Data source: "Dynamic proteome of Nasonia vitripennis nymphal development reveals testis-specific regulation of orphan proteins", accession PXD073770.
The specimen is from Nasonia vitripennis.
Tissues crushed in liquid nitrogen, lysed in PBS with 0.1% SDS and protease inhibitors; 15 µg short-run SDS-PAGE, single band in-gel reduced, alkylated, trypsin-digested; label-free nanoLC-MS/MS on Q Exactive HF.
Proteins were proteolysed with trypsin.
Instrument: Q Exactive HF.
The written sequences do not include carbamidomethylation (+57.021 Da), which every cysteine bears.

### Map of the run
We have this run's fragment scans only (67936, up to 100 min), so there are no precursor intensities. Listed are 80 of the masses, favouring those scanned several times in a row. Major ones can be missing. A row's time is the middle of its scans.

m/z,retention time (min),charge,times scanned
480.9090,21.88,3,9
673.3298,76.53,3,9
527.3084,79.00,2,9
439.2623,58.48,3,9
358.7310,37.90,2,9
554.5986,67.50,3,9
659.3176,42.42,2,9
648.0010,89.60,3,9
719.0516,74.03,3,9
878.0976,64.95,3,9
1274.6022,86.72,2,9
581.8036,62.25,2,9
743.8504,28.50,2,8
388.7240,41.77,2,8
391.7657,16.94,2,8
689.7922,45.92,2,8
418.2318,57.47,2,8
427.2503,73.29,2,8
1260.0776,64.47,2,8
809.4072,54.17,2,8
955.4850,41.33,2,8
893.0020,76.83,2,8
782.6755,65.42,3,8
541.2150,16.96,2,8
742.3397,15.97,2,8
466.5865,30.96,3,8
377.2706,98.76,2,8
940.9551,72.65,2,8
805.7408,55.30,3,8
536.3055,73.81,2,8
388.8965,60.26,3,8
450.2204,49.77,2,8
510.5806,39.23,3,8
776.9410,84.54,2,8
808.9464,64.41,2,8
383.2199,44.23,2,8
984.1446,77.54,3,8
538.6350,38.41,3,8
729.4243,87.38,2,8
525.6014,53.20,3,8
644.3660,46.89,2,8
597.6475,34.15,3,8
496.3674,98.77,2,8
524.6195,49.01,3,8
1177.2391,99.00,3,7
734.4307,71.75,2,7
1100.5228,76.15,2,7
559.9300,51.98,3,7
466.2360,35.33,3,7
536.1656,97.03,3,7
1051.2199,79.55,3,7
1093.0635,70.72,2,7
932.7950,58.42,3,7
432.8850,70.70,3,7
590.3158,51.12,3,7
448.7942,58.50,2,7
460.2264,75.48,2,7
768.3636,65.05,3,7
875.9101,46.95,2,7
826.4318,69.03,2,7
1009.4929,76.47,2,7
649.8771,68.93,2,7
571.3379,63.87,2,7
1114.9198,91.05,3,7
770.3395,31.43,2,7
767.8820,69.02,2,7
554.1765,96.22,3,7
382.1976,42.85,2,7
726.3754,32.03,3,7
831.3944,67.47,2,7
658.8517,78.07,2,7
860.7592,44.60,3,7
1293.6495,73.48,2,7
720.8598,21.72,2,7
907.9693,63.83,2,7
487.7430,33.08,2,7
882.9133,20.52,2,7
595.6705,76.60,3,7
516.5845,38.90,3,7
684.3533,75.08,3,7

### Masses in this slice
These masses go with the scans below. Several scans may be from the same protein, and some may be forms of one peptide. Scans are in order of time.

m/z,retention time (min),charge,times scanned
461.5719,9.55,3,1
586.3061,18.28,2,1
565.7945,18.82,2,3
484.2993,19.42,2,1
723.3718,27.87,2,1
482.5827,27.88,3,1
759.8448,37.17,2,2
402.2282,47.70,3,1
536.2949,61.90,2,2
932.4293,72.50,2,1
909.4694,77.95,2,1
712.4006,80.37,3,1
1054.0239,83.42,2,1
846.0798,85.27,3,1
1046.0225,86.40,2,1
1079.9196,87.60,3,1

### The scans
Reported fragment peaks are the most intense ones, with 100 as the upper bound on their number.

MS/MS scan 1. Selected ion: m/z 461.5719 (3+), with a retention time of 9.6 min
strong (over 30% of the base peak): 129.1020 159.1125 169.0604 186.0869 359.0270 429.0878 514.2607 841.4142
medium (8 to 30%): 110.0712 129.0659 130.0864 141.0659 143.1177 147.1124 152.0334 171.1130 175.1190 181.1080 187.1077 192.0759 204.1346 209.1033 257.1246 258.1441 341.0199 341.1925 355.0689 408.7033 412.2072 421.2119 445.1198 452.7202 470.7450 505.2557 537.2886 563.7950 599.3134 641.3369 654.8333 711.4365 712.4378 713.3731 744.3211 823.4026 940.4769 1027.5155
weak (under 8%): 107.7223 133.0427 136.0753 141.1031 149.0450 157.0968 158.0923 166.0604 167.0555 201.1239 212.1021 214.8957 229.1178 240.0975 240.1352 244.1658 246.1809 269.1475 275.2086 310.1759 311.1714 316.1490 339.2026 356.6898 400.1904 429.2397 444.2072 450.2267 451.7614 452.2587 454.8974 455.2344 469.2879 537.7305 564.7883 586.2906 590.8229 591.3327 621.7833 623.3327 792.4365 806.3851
Assignments: 147.1124 -> y1, 204.1346 -> y2, 341.1925 -> y3, 469.2879 -> y4, 641.3369 -> y6, 356.6898 -> y7 2+, 841.4142 -> y8, 421.2119 -> y8 2+, 940.4769 -> y9, 470.7450 -> y9 2+, 1027.5155 -> y10, 514.2607 -> y10 2+, 563.7950 -> y11 2+, 599.3134 -> y12 2+, 186.0869 -> b2, 257.1246 -> b3, 129.1020 -> y1-H2O, 130.0864 -> y1-NH3, 187.1077 -> y2-NH3, 452.2587 -> y4-NH3, 823.4026 -> y8-H2O, 412.2072 -> y8-H2O 2+, 505.2557 -> y10-H2O 2+, 654.8333 -> y13-NH3 2+, 169.0604 -> b2-NH3, 240.0975 -> b3-NH3, 158.0923 -> a2, 129.0659 -> AG internal, 143.1177 -> AV-CO internal, 171.1130 -> AV internal, 201.1239 -> VE-CO internal, 229.1178 -> VE internal, 240.1352 -> AVS-H2O internal, 258.1441 -> AVS internal, 316.1490 -> SVE internal, 110.0712 -> imm. H
Leading candidate: GQAVSVEAGDKHGK 99%
Protein: RRM domain-containing protein (A0A7M7Q6E7)

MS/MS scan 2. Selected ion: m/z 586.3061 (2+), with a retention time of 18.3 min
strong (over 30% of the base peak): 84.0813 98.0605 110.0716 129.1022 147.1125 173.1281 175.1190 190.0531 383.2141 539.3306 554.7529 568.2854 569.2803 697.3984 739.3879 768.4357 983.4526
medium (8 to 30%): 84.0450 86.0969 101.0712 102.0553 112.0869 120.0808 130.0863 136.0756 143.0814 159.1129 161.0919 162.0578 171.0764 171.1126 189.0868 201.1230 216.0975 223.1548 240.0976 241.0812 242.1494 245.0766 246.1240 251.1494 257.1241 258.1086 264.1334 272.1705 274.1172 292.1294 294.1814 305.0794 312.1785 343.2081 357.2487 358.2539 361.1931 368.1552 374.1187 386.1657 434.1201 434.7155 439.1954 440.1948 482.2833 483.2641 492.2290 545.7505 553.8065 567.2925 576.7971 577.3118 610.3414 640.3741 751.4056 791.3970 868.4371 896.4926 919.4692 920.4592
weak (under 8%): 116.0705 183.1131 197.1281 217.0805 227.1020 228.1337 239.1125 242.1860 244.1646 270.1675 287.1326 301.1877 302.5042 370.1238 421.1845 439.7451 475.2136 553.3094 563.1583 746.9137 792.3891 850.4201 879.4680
Assignments: 175.1190 -> y1, 272.1705 -> y2, 343.2081 -> y3, 539.3306 -> y5, 640.3741 -> y6, 697.3984 -> y7, 768.4357 -> y8, 896.4926 -> y9, 189.0868 -> b2, 475.2136 -> b5, 312.1785 -> y6-NH3 2+, 751.4056 -> y8-NH3, 879.4680 -> y9-NH3, 439.7451 -> y9-H2O 2+, 483.2641 -> y10-H2O 2+, 171.0764 -> b2-H2O, 258.1086 -> b3-H2O, 386.1657 -> b4-H2O, 161.0919 -> a2, 257.1241 -> QAG internal, 287.1326 -> SQA internal, 84.0450 -> imm. Q-NH3, 101.0712 -> imm. Q, 112.0869 -> imm. R-NH3
Leading candidate: STSQAGTPVAPR 99%
Protein: Trafficking protein particle complex subunit 8 (100114971, A0A7M7H7H0)

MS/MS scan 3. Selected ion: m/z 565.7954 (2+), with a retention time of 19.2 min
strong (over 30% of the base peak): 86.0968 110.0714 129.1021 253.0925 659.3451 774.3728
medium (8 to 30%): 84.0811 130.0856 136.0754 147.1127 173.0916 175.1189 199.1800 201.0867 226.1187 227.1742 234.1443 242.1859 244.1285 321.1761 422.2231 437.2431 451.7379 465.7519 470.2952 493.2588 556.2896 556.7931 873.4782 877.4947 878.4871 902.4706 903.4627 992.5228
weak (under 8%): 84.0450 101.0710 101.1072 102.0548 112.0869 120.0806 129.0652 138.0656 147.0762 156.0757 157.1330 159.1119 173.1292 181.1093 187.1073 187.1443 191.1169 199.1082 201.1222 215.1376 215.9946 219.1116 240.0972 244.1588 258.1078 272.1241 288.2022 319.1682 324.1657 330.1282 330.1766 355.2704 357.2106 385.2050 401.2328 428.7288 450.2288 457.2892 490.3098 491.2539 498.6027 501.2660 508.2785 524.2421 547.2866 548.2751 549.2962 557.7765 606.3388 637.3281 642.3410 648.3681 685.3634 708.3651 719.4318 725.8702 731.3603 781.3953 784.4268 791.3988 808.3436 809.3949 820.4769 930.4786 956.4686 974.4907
Assignments: 147.1127 -> y1, 234.1443 -> y2, 321.1761 -> y3, 422.2231 -> y4, 493.2588 -> y5, 606.3388 -> y6, 719.4318 -> y7, 820.4769 -> y8, 877.4947 -> y9, 992.5228 -> y10, 253.0925 -> b2, 524.2421 -> b5, 637.3281 -> b6, 319.1682 -> b6 2+, 708.3651 -> b7, 129.1021 -> y1-H2O, 130.0856 -> y1-NH3, 791.3988 -> b8-H2O, 556.2896 -> precursor-H2O 2+, 84.0811 -> imm. K-NH3, 86.0968 -> imm. L/I, 101.1072 -> imm. K, 110.0714 -> imm. H, 556.7931 -> precursor-H2O 2+ M+1
Leading candidate: HDGTLLATSSK selected as M+1 99%
Protein: Elongator complex protein 2 (A0A7M7IT67)

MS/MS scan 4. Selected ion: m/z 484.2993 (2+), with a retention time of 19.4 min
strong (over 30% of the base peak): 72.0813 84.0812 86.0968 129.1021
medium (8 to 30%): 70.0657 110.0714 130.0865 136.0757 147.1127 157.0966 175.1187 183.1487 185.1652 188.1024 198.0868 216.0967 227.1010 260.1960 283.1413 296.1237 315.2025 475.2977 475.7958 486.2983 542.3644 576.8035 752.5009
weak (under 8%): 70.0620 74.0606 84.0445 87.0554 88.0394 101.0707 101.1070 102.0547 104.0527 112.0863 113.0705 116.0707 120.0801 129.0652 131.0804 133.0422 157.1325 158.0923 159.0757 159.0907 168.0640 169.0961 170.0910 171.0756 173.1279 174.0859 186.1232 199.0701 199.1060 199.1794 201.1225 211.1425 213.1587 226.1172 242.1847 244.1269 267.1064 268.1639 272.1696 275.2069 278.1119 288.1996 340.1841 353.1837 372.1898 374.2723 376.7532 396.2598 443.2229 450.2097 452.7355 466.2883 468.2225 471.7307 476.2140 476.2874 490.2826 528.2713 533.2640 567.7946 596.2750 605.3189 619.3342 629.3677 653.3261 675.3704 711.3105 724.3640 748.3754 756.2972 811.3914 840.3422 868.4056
Assignments: 147.1127 -> y1, 275.2069 -> y2, 374.2723 -> y3, 542.3644 -> y5, 752.5009 -> y7, 376.7532 -> y7 2+, 216.0967 -> b2, 129.1021 -> y1-H2O, 130.0865 -> y1-NH3, 198.0868 -> b2-H2O, 199.0701 -> b2-NH3, 296.1237 -> b3-NH3, 101.0707 -> a1, 188.1024 -> a2, 475.2977 -> precursor-H2O 2+, 268.1639 -> PAV internal, 396.2598 -> PAVK internal, 70.0657 -> imm. P, 72.0813 -> imm. V, 84.0445 -> imm. Q-NH3, 84.0812 -> imm. K-NH3, 86.0968 -> imm. L/I, 101.1070 -> imm. K
Leading candidate: QSPLPAVKK 98%
Protein: RRM domain-containing protein (A0A7M7Q6E7)

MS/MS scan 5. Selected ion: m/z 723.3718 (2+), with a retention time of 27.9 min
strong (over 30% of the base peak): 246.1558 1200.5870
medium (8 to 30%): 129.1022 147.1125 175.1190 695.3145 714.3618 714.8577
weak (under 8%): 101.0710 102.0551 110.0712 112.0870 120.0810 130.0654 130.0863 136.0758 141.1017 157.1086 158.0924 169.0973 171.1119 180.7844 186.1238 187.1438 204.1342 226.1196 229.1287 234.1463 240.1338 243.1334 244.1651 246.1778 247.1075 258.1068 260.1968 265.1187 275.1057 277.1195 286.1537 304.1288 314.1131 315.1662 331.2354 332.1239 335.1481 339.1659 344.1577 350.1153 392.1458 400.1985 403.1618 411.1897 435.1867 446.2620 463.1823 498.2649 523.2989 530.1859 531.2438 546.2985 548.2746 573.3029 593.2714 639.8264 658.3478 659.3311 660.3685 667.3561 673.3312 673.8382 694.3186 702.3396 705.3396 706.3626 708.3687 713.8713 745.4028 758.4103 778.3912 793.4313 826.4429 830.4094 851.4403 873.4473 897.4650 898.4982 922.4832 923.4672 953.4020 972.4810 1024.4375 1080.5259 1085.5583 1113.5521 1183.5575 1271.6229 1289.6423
Assignments: 175.1190 -> y1, 246.1558 -> y2, 873.4473 -> y8, 1289.6423 -> y12, 573.3029 -> b5, 702.3396 -> b6, 830.4094 -> b7, 972.4810 -> b9, 1085.5583 -> b10, 1200.5870 -> b11, 1271.6229 -> b12, 157.1086 -> y1-H2O, 158.0924 -> y1-NH3, 229.1287 -> y2-NH3, 344.1577 -> y3-NH3, 1183.5575 -> b11-NH3, 714.3618 -> precursor-H2O 2+, 714.8577 -> precursor-NH3 2+, 258.1068 -> EQ internal, 101.0710 -> imm. Q, 102.0551 -> imm. E, 112.0870 -> imm. R-NH3
Leading candidate: RLSSEEQAALDAR 99%
Protein: RRM domain-containing protein (A0A7M7Q6E7)

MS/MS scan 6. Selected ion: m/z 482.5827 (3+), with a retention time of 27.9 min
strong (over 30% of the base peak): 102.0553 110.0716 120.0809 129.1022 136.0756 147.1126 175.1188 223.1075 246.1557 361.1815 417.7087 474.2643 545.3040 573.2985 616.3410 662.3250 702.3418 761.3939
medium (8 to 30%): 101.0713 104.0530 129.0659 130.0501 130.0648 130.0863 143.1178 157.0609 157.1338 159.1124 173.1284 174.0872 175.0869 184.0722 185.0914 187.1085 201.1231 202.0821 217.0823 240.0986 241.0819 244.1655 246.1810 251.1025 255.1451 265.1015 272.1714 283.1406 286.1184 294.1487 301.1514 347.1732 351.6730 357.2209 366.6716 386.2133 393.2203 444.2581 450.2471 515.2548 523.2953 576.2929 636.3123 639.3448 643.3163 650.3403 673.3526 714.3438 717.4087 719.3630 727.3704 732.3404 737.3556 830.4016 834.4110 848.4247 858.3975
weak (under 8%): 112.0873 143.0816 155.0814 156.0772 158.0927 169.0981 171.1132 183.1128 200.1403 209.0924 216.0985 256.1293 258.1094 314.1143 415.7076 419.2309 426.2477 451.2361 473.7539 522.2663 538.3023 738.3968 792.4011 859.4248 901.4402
Same neutral mass as scan 5, in a different charge state and at about the same time. The peaks in common include scan 5's b5, b6, b7, y1 and y2.
Assignments: 175.1188 -> y1, 246.1557 -> y2, 361.1815 -> y3, 474.2643 -> y4, 545.3040 -> y5, 616.3410 -> y6, 357.2209 -> b3, 444.2581 -> b4, 573.2985 -> b5, 702.3418 -> b6, 351.6730 -> b6 2+, 830.4016 -> b7, 415.7076 -> b7 2+, 901.4402 -> b8, 636.3123 -> b12 2+, 158.0927 -> y1-NH3, 727.3704 -> y7-NH3, 426.2477 -> b4-H2O, 101.0713 -> imm. Q, 102.0553 -> imm. E, 112.0873 -> imm. R-NH3
Leading candidate: RLSSEEQAALDAR 99%
Protein: RRM domain-containing protein (A0A7M7Q6E7)
Apparently also in the isolation window: NSVFENPR, charge 2, m/z 481.74; its peaks: 202.0821 -> b2, 272.1714 -> y2, 301.1514 -> b3, 386.2133 -> y3, 515.2548 -> y4, 662.3250 -> y5, 761.3939 -> y6, 848.4247 -> y7

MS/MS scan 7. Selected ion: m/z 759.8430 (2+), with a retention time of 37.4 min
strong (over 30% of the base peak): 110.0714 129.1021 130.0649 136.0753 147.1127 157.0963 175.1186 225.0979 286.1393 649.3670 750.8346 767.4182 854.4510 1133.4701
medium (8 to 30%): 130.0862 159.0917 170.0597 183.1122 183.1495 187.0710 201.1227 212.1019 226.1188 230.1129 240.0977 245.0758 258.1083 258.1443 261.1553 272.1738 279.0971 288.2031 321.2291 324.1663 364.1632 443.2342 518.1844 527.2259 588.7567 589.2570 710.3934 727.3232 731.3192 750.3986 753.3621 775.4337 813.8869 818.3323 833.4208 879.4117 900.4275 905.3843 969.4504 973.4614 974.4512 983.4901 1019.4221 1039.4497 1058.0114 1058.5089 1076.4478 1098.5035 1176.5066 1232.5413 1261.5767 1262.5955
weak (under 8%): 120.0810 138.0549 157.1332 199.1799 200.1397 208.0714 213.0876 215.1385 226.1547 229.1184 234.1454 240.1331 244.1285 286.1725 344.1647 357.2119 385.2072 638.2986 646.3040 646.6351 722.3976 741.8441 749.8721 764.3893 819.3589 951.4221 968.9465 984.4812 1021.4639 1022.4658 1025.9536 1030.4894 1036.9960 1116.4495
Assignments: 147.1127 -> y1, 364.1632 -> y3, 527.2259 -> y4, 731.3192 -> y6, 905.3843 -> y8, 1019.4221 -> y9, 1076.4478 -> y10, 1133.4701 -> y11, 1232.5413 -> y12, 157.0963 -> b2, 286.1393 -> b3, 385.2072 -> b4, 130.0862 -> y1-NH3, 1116.4495 -> y11-NH3, 129.1021 -> a2, 258.1443 -> a3, 357.2119 -> a4, 750.8346 -> precursor-NH3 2+, 120.0810 -> imm. F, 136.0753 -> imm. Y
Leading candidate: VGEVGGNSSGFYGCK selected as M+1 99%
Protein: Elongator complex protein 2 (A0A7M7IT67)

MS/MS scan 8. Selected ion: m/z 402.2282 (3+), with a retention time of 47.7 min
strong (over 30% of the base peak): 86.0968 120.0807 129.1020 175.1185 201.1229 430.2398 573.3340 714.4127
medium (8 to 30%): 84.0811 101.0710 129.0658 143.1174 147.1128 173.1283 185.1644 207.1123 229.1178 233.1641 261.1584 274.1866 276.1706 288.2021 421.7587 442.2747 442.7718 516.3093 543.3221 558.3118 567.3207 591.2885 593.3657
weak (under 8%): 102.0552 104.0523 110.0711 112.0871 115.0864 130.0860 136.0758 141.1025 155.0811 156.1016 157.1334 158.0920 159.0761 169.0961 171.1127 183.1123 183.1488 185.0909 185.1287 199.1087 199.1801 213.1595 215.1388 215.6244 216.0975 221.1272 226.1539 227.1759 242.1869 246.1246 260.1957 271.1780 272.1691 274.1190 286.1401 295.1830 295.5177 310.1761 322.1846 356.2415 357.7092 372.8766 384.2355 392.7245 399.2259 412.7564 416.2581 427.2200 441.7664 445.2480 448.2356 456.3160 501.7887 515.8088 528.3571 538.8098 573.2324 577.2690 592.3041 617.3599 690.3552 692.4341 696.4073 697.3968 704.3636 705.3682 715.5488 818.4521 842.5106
Assignments: 175.1185 -> y1, 288.2021 -> y2, 516.3093 -> y4, 617.3599 -> y5, 714.4127 -> y6, 357.7092 -> y6 2+, 842.5106 -> y7, 421.7587 -> y7 2+, 538.8098 -> y9 2+, 567.3207 -> y10 2+, 129.0658 -> b2, 216.0975 -> b3, 158.0920 -> y1-NH3, 271.1780 -> y2-NH3, 696.4073 -> y6-H2O, 412.7564 -> y7-H2O 2+, 558.3118 -> y10-H2O 2+, 101.0710 -> a2, 427.2200 -> PTDI internal, 84.0811 -> imm. K-NH3, 86.0968 -> imm. L/I, 112.0871 -> imm. R-NH3, 120.0807 -> imm. F
Leading candidate: AGSFKPTDILR 99%
Protein: Elongator complex protein 2 (A0A7M7IT67)

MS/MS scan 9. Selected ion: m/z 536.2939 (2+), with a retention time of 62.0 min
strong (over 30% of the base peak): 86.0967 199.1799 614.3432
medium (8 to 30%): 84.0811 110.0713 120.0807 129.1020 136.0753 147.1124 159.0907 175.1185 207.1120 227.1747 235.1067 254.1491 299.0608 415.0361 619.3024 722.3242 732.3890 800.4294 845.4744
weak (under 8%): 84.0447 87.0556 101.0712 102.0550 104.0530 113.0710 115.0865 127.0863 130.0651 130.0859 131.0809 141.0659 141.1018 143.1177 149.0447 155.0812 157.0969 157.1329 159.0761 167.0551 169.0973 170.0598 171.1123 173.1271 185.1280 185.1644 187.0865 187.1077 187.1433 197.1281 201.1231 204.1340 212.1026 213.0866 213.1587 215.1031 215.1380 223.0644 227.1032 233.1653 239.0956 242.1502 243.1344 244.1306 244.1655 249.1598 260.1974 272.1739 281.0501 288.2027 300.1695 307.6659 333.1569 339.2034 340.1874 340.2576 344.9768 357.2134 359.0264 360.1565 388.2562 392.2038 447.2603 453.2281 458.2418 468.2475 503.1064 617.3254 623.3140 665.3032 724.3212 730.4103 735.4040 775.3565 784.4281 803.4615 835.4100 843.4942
Assignments: 147.1124 -> y1, 388.2562 -> y3, 614.3432 -> y5, 800.4294 -> y6, 159.0761 -> b2, 458.2418 -> b4, 129.1020 -> y1-H2O, 130.0859 -> y1-NH3, 392.2038 -> y6-NH3 2+, 141.0659 -> b2-H2O, 254.1491 -> b3-H2O, 131.0809 -> a2, 244.1655 -> a3, 340.1874 -> PEL internal, 468.2475 -> PELQ internal, 84.0447 -> imm. E-H2O, 84.0811 -> imm. K-NH3, 86.0967 -> imm. L/I, 101.0712 -> imm. Q, 102.0550 -> imm. E, 159.0907 -> imm. W
Leading candidate: GTLWPELQK 98%
Protein: Elongator complex protein 2 (A0A7M7IT67)

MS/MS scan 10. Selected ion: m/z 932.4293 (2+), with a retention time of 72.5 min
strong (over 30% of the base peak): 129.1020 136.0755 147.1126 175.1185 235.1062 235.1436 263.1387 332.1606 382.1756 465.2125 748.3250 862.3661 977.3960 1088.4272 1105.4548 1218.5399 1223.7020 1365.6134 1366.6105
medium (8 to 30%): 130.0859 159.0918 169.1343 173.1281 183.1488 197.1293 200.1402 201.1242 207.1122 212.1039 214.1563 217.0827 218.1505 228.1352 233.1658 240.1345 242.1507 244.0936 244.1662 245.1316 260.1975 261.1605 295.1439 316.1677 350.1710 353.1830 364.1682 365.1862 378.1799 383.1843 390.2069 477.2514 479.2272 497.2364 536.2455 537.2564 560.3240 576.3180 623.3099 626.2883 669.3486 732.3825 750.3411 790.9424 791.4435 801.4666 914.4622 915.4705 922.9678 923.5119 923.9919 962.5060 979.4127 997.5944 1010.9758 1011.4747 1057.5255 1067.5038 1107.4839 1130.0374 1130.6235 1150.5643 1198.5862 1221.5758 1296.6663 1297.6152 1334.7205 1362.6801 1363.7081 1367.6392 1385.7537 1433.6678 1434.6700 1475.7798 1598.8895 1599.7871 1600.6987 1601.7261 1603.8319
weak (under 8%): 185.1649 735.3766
Assignments: 147.1126 -> y1, 218.1505 -> y2, 378.1799 -> y3, 465.2125 -> y4, 536.2455 -> y5, 748.3250 -> y7, 862.3661 -> y8, 977.3960 -> y9, 1105.4548 -> y10, 1218.5399 -> y11, 1365.6134 -> y12, 263.1387 -> b2, 350.1710 -> b3, 497.2364 -> b4, 129.1020 -> y1-H2O, 130.0859 -> y1-NH3, 200.1402 -> y2-H2O, 201.1242 -> y2-NH3, 1088.4272 -> y10-NH3, 245.1316 -> b2-H2O, 332.1606 -> b3-H2O, 479.2272 -> b4-H2O, 235.1436 -> a2, 207.1122 -> SF-CO internal, 212.1039 -> NP internal, 214.1563 -> LQ-CO internal, 233.1658 -> FL-CO internal, 235.1062 -> SF internal, 242.1507 -> LQ internal, 244.0936 -> QD internal, 261.1605 -> FL internal, 295.1439 -> FF internal, 382.1756 -> SFF internal, 136.0755 -> imm. Y, 1366.6105 -> y12 M+1
Leading candidate: YVSFFLQDNPDASCAK selected as M+2 99%
Protein: SSD domain-containing protein (A0A7M7Q7Z2)

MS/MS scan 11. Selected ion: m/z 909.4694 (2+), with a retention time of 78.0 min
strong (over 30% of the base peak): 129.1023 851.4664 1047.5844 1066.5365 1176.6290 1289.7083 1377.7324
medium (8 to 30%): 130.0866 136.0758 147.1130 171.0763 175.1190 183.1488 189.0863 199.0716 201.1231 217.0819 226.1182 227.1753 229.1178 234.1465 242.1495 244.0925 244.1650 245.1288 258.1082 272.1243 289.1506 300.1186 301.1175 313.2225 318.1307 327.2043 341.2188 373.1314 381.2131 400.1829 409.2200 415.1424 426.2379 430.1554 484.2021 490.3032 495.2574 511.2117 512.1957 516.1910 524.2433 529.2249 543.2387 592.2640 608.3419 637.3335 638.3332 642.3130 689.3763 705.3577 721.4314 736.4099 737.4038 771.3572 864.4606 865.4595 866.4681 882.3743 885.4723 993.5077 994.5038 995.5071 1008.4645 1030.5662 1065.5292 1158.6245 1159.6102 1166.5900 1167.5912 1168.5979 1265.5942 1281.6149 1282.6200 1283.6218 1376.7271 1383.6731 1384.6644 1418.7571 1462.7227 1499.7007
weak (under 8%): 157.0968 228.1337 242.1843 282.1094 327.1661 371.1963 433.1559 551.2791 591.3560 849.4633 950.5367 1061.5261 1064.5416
Assignments: 147.1130 -> y1, 234.1465 -> y2, 381.2131 -> y3, 495.2574 -> y4, 608.3419 -> y5, 721.4314 -> y6, 950.5367 -> y8, 1047.5844 -> y9, 1176.6290 -> y10, 1289.7083 -> y11, 1418.7571 -> y12, 157.0968 -> b2, 272.1243 -> b3, 400.1829 -> b4, 529.2249 -> b5, 642.3130 -> b6, 771.3572 -> b7, 130.0866 -> y1-NH3, 1030.5662 -> y9-NH3, 1158.6245 -> y10-H2O, 1159.6102 -> y10-NH3, 511.2117 -> b5-H2O, 512.1957 -> b5-NH3, 129.1023 -> a2, 301.1175 -> GDQ internal, 327.1661 -> PTQ internal, 341.2188 -> ILN internal, 371.1963 -> QEI internal, 430.1554 -> GDQE internal
Leading candidate: VGDQEIEPTQILNFSK 99%
Protein: Elongator complex protein 2 (A0A7M7IT67)

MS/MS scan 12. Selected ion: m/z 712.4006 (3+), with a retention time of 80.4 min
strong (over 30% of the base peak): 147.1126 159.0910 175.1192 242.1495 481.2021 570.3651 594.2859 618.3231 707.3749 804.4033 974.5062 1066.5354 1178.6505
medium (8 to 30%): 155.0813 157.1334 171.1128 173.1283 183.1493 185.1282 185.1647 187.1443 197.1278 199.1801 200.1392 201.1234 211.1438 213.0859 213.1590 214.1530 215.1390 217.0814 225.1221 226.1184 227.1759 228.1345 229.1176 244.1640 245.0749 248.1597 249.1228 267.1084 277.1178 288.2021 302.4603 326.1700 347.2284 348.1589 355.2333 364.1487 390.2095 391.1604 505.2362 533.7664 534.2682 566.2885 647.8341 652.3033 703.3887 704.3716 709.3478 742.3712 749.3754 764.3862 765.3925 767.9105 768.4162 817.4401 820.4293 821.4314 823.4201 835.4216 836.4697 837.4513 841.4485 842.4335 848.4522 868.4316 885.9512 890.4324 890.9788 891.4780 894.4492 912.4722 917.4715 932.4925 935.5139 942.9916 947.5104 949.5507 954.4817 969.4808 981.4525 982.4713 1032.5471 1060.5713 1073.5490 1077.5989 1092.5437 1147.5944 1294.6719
Assignments: 147.1126 -> y1, 570.3651 -> y5, 836.4697 -> y7, 949.5507 -> y8, 1077.5989 -> y9, 1178.6505 -> y10, 703.3887 -> y12 2+, 767.9105 -> y13 2+, 841.4485 -> y14 2+, 890.9788 -> y15 2+, 947.5104 -> y16 2+, 242.1495 -> b2, 355.2333 -> b3, 1060.5713 -> y9-NH3, 225.1221 -> b2-NH3, 823.4201 -> b14-NH3 2+, 214.1530 -> a2, 391.1604 -> FEN internal, 768.4162 -> y13 2+ M+1, 891.4780 -> y15 2+ M+1
Leading candidate: IQLVFENLTQLEHPNIVK 99%
Protein: Nuclear receptor-binding protein homolog (A0A7M7GC41)

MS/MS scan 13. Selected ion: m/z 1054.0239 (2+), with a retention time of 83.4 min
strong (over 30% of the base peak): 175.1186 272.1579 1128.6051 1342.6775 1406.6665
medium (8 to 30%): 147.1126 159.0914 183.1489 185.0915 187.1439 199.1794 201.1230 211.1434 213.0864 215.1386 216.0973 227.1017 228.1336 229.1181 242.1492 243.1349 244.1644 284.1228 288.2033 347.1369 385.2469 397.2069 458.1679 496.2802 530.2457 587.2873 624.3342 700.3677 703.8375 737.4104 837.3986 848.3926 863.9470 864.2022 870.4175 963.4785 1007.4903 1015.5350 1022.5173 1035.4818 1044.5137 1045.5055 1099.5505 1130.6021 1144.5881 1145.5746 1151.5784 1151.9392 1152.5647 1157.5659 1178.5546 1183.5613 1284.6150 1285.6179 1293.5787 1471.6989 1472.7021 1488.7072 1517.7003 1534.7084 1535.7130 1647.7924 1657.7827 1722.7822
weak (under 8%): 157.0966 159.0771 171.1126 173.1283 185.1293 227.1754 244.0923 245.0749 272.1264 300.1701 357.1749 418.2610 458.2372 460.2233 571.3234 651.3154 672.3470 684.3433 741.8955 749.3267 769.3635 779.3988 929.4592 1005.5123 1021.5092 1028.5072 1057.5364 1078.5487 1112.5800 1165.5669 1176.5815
Assignments: 175.1186 -> y1, 651.3154 -> y5, 837.3986 -> y6, 1007.4903 -> y8, 1078.5487 -> y9, 1165.5669 -> y10, 1406.6665 -> y13, 703.8375 -> y13 2+, 1535.7130 -> y14, 159.0771 -> b2, 272.1579 -> b3, 385.2469 -> b4, 571.3234 -> b5, 700.3677 -> b6, 1028.5072 -> b10, 1099.5505 -> b11, 1342.6775 -> y13-CH4SO, 1517.7003 -> y14-H2O, 779.3988 -> b7-H2O, 244.1644 -> a3, 1044.5137 -> precursor-H2O 2+, 216.0973 -> GSA internal, 242.1492 -> AGI internal, 159.0914 -> imm. W
Leading candidate: SAIIWEPSGSAGIWSEIM(ox)R selected as M+1 98%
Protein: Elongator complex protein 2 (A0A7M7IT67)

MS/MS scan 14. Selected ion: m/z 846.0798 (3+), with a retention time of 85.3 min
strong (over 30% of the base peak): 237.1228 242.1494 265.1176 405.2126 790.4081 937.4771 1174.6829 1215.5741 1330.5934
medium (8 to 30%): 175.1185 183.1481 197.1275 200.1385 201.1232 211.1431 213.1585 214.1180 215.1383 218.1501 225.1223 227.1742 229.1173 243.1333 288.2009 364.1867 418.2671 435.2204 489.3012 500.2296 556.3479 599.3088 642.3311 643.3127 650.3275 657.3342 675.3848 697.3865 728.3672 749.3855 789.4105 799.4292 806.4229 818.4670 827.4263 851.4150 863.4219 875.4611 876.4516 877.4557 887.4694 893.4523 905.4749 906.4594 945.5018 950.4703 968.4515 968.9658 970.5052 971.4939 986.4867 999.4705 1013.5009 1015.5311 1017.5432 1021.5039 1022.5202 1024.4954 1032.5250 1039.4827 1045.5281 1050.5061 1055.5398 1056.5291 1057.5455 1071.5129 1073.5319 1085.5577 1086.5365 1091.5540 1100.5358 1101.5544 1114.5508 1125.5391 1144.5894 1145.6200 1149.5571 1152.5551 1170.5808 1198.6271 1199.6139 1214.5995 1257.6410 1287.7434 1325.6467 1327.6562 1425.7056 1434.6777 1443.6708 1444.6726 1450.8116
Assignments: 218.1501 -> y2, 418.2671 -> y4, 489.3012 -> y5, 675.3848 -> y6, 790.4081 -> y7, 937.4771 -> y8, 1100.5358 -> y9, 1215.5741 -> y10, 1330.5934 -> y11, 1443.6708 -> y12, 1050.5061 -> y18 2+, 265.1176 -> b2, 364.1867 -> b3, 435.2204 -> b4, 905.4749 -> b9, 1091.5540 -> b10, 1434.6777 -> b13, 200.1385 -> y2-H2O, 201.1232 -> y2-NH3, 887.4694 -> b9-H2O, 1073.5319 -> b10-H2O, 237.1228 -> a2, 1444.6726 -> y12 M+1
Leading candidate: TYVAKPASSWLDDYFDWASLAK selected as M+2 99%
Protein: SSD domain-containing protein (A0A7M7Q7Z2)

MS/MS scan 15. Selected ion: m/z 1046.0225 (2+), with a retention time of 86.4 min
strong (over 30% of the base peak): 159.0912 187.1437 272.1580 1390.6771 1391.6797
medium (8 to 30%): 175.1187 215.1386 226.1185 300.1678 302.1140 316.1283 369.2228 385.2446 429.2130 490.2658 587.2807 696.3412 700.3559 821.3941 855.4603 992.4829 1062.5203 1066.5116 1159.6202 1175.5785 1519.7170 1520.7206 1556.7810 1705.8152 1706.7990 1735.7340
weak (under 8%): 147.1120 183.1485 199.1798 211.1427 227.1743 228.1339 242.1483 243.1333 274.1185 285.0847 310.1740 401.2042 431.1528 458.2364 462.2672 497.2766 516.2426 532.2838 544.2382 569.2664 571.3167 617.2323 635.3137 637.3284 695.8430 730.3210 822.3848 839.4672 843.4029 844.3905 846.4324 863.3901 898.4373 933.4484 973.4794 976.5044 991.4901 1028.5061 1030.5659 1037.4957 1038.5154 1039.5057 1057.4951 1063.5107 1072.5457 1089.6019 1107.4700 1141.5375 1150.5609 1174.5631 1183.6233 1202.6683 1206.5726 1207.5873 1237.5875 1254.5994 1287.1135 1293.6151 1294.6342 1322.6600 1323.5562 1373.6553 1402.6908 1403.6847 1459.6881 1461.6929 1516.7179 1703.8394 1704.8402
Assignments: 175.1187 -> y1, 635.3137 -> y5, 821.3941 -> y6, 991.4901 -> y8, 1062.5203 -> y9, 1206.5726 -> y11, 1293.6151 -> y12, 1390.6771 -> y13, 695.8430 -> y13 2+, 1519.7170 -> y14, 1705.8152 -> y15, 272.1580 -> b3, 385.2446 -> b4, 571.3167 -> b5, 700.3559 -> b6, 1028.5061 -> b10, 973.4794 -> y8-H2O, 1373.6553 -> y13-NH3, 844.3905 -> y15-H2O 2+, 242.1483 -> AGI internal, 429.2130 -> IWE internal, 516.2426 -> IWSE internal, 159.0912 -> imm. W, 696.3412 -> y13 2+ M+1, 1391.6797 -> y13 M+1, 1520.7206 -> y14 M+1
Leading candidate: SAIIWEPSGSAGIWSEIMR selected as M+1 99%
Protein: Elongator complex protein 2 (A0A7M7IT67)

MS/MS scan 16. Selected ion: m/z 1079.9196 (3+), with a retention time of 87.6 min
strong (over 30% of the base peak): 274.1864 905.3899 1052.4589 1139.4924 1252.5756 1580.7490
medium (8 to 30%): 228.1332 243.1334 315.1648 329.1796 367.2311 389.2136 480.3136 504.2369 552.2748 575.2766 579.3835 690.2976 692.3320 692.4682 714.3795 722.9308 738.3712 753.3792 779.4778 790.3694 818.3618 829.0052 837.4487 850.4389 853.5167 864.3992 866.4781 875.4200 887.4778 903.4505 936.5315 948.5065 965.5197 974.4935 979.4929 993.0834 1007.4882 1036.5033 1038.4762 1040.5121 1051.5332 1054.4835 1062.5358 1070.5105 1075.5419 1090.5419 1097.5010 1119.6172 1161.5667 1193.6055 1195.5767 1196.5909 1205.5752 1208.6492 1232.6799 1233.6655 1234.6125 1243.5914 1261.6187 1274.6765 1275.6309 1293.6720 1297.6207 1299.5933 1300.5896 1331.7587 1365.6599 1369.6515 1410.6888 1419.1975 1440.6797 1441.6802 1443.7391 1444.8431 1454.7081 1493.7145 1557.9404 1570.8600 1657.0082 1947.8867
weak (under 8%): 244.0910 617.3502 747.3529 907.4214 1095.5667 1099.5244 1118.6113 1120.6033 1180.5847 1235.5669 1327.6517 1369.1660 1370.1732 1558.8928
Assignments: 274.1864 -> y2, 389.2136 -> y3, 504.2369 -> y4, 575.2766 -> y5, 690.2976 -> y6, 818.3618 -> y7, 905.3899 -> y8, 1052.4589 -> y9, 1139.4924 -> y10, 1252.5756 -> y11, 1365.6599 -> y12, 1493.7145 -> y13, 747.3529 -> y13 2+, 1580.7490 -> y14, 480.3136 -> b5, 579.3835 -> b6, 692.4682 -> b7, 1444.8431 -> b14, 722.9308 -> b14 2+, 1557.9404 -> b15, 779.4778 -> b15 2+, 1657.0082 -> b16, 829.0052 -> b16 2+, 993.0834 -> b19 2+, 1331.7587 -> b25 2+, 1235.5669 -> y11-NH3, 228.1332 -> NI internal, 243.1334 -> IE internal, 244.0910 -> QD internal, 315.1648 -> VSQ internal, 329.1796 -> SQI internal, 367.2311 -> LGPV internal
Leading candidate: VLLGPVIKPGNNIELVSQILSFSQDADDVR selected as M+1 98%
Protein: Trafficking protein particle complex subunit 8 (100114971, A0A7M7H7H0)

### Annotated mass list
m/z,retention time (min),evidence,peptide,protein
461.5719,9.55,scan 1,GQAVSVEAGDKHGK,RRM domain-containing protein (A0A7M7Q6E7)
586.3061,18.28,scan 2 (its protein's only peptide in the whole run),STSQAGTPVAPR,Trafficking protein particle complex subunit 8 (A0A7M7H7H0) (rests on one peptide)
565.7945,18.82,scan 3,HDGTLLATSSK selected as M+1,Elongator complex protein 2 (A0A7M7IT67)
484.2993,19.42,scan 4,QSPLPAVKK,RRM domain-containing protein (A0A7M7Q6E7)
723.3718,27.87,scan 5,RLSSEEQAALDAR,RRM domain-containing protein (A0A7M7Q6E7)
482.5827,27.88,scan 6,RLSSEEQAALDAR,RRM domain-containing protein (A0A7M7Q6E7)
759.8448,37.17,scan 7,VGEVGGNSSGFYGCK selected as M+1,Elongator complex protein 2 (A0A7M7IT67)
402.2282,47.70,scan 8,AGSFKPTDILR,Elongator complex protein 2 (A0A7M7IT67)
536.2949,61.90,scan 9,GTLWPELQK,Elongator complex protein 2 (A0A7M7IT67)
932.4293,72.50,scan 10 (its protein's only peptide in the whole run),YVSFFLQDNPDASCAK selected as M+2,SSD domain-containing protein (A0A7M7Q7Z2) (rests on one peptide)
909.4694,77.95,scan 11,VGDQEIEPTQILNFSK,Elongator complex protein 2 (A0A7M7IT67)
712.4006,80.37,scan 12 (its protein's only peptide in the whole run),IQLVFENLTQLEHPNIVK,Nuclear receptor-binding protein homolog (A0A7M7GC41) (rests on one peptide)
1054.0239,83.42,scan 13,SAIIWEPSGSAGIWSEIM(ox)R selected as M+1,Elongator complex protein 2 (A0A7M7IT67)
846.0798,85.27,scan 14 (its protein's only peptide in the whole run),TYVAKPASSWLDDYFDWASLAK selected as M+2,SSD domain-containing protein (A0A7M7Q7Z2) (rests on one peptide)
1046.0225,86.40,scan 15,SAIIWEPSGSAGIWSEIMR selected as M+1,Elongator complex protein 2 (A0A7M7IT67)
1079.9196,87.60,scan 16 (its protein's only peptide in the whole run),VLLGPVIKPGNNIELVSQILSFSQDADDVR selected as M+1,Trafficking protein particle complex subunit 8 (A0A7M7H7H0) (rests on one peptide)

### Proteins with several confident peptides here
- Scans 1, 4, 5 and 6: 3 peptides of RRM domain-containing protein (A0A7M7Q6E7). These scans cover residues 321-333, 542-555 and 577-585 of its 627 residues.
- Scans 2 and 16: 2 peptides of Trafficking protein particle complex subunit 8 (100114971, A0A7M7H7H0). These scans cover residues 283-294 and 718-747 of its 1435 residues.
- Scans 3, 7, 8, 9, 11, 13 and 15: 6 peptides of Elongator complex protein 2 (A0A7M7IT67). These scans cover residues 94-104, 141-156, 325-358, 548-556 and 571-581 of its 802 residues.
- Scans 10 and 14: 2 peptides of SSD domain-containing protein (A0A7M7Q7Z2). These scans cover residues 999-1020 and 1060-1075 of its 1387 residues.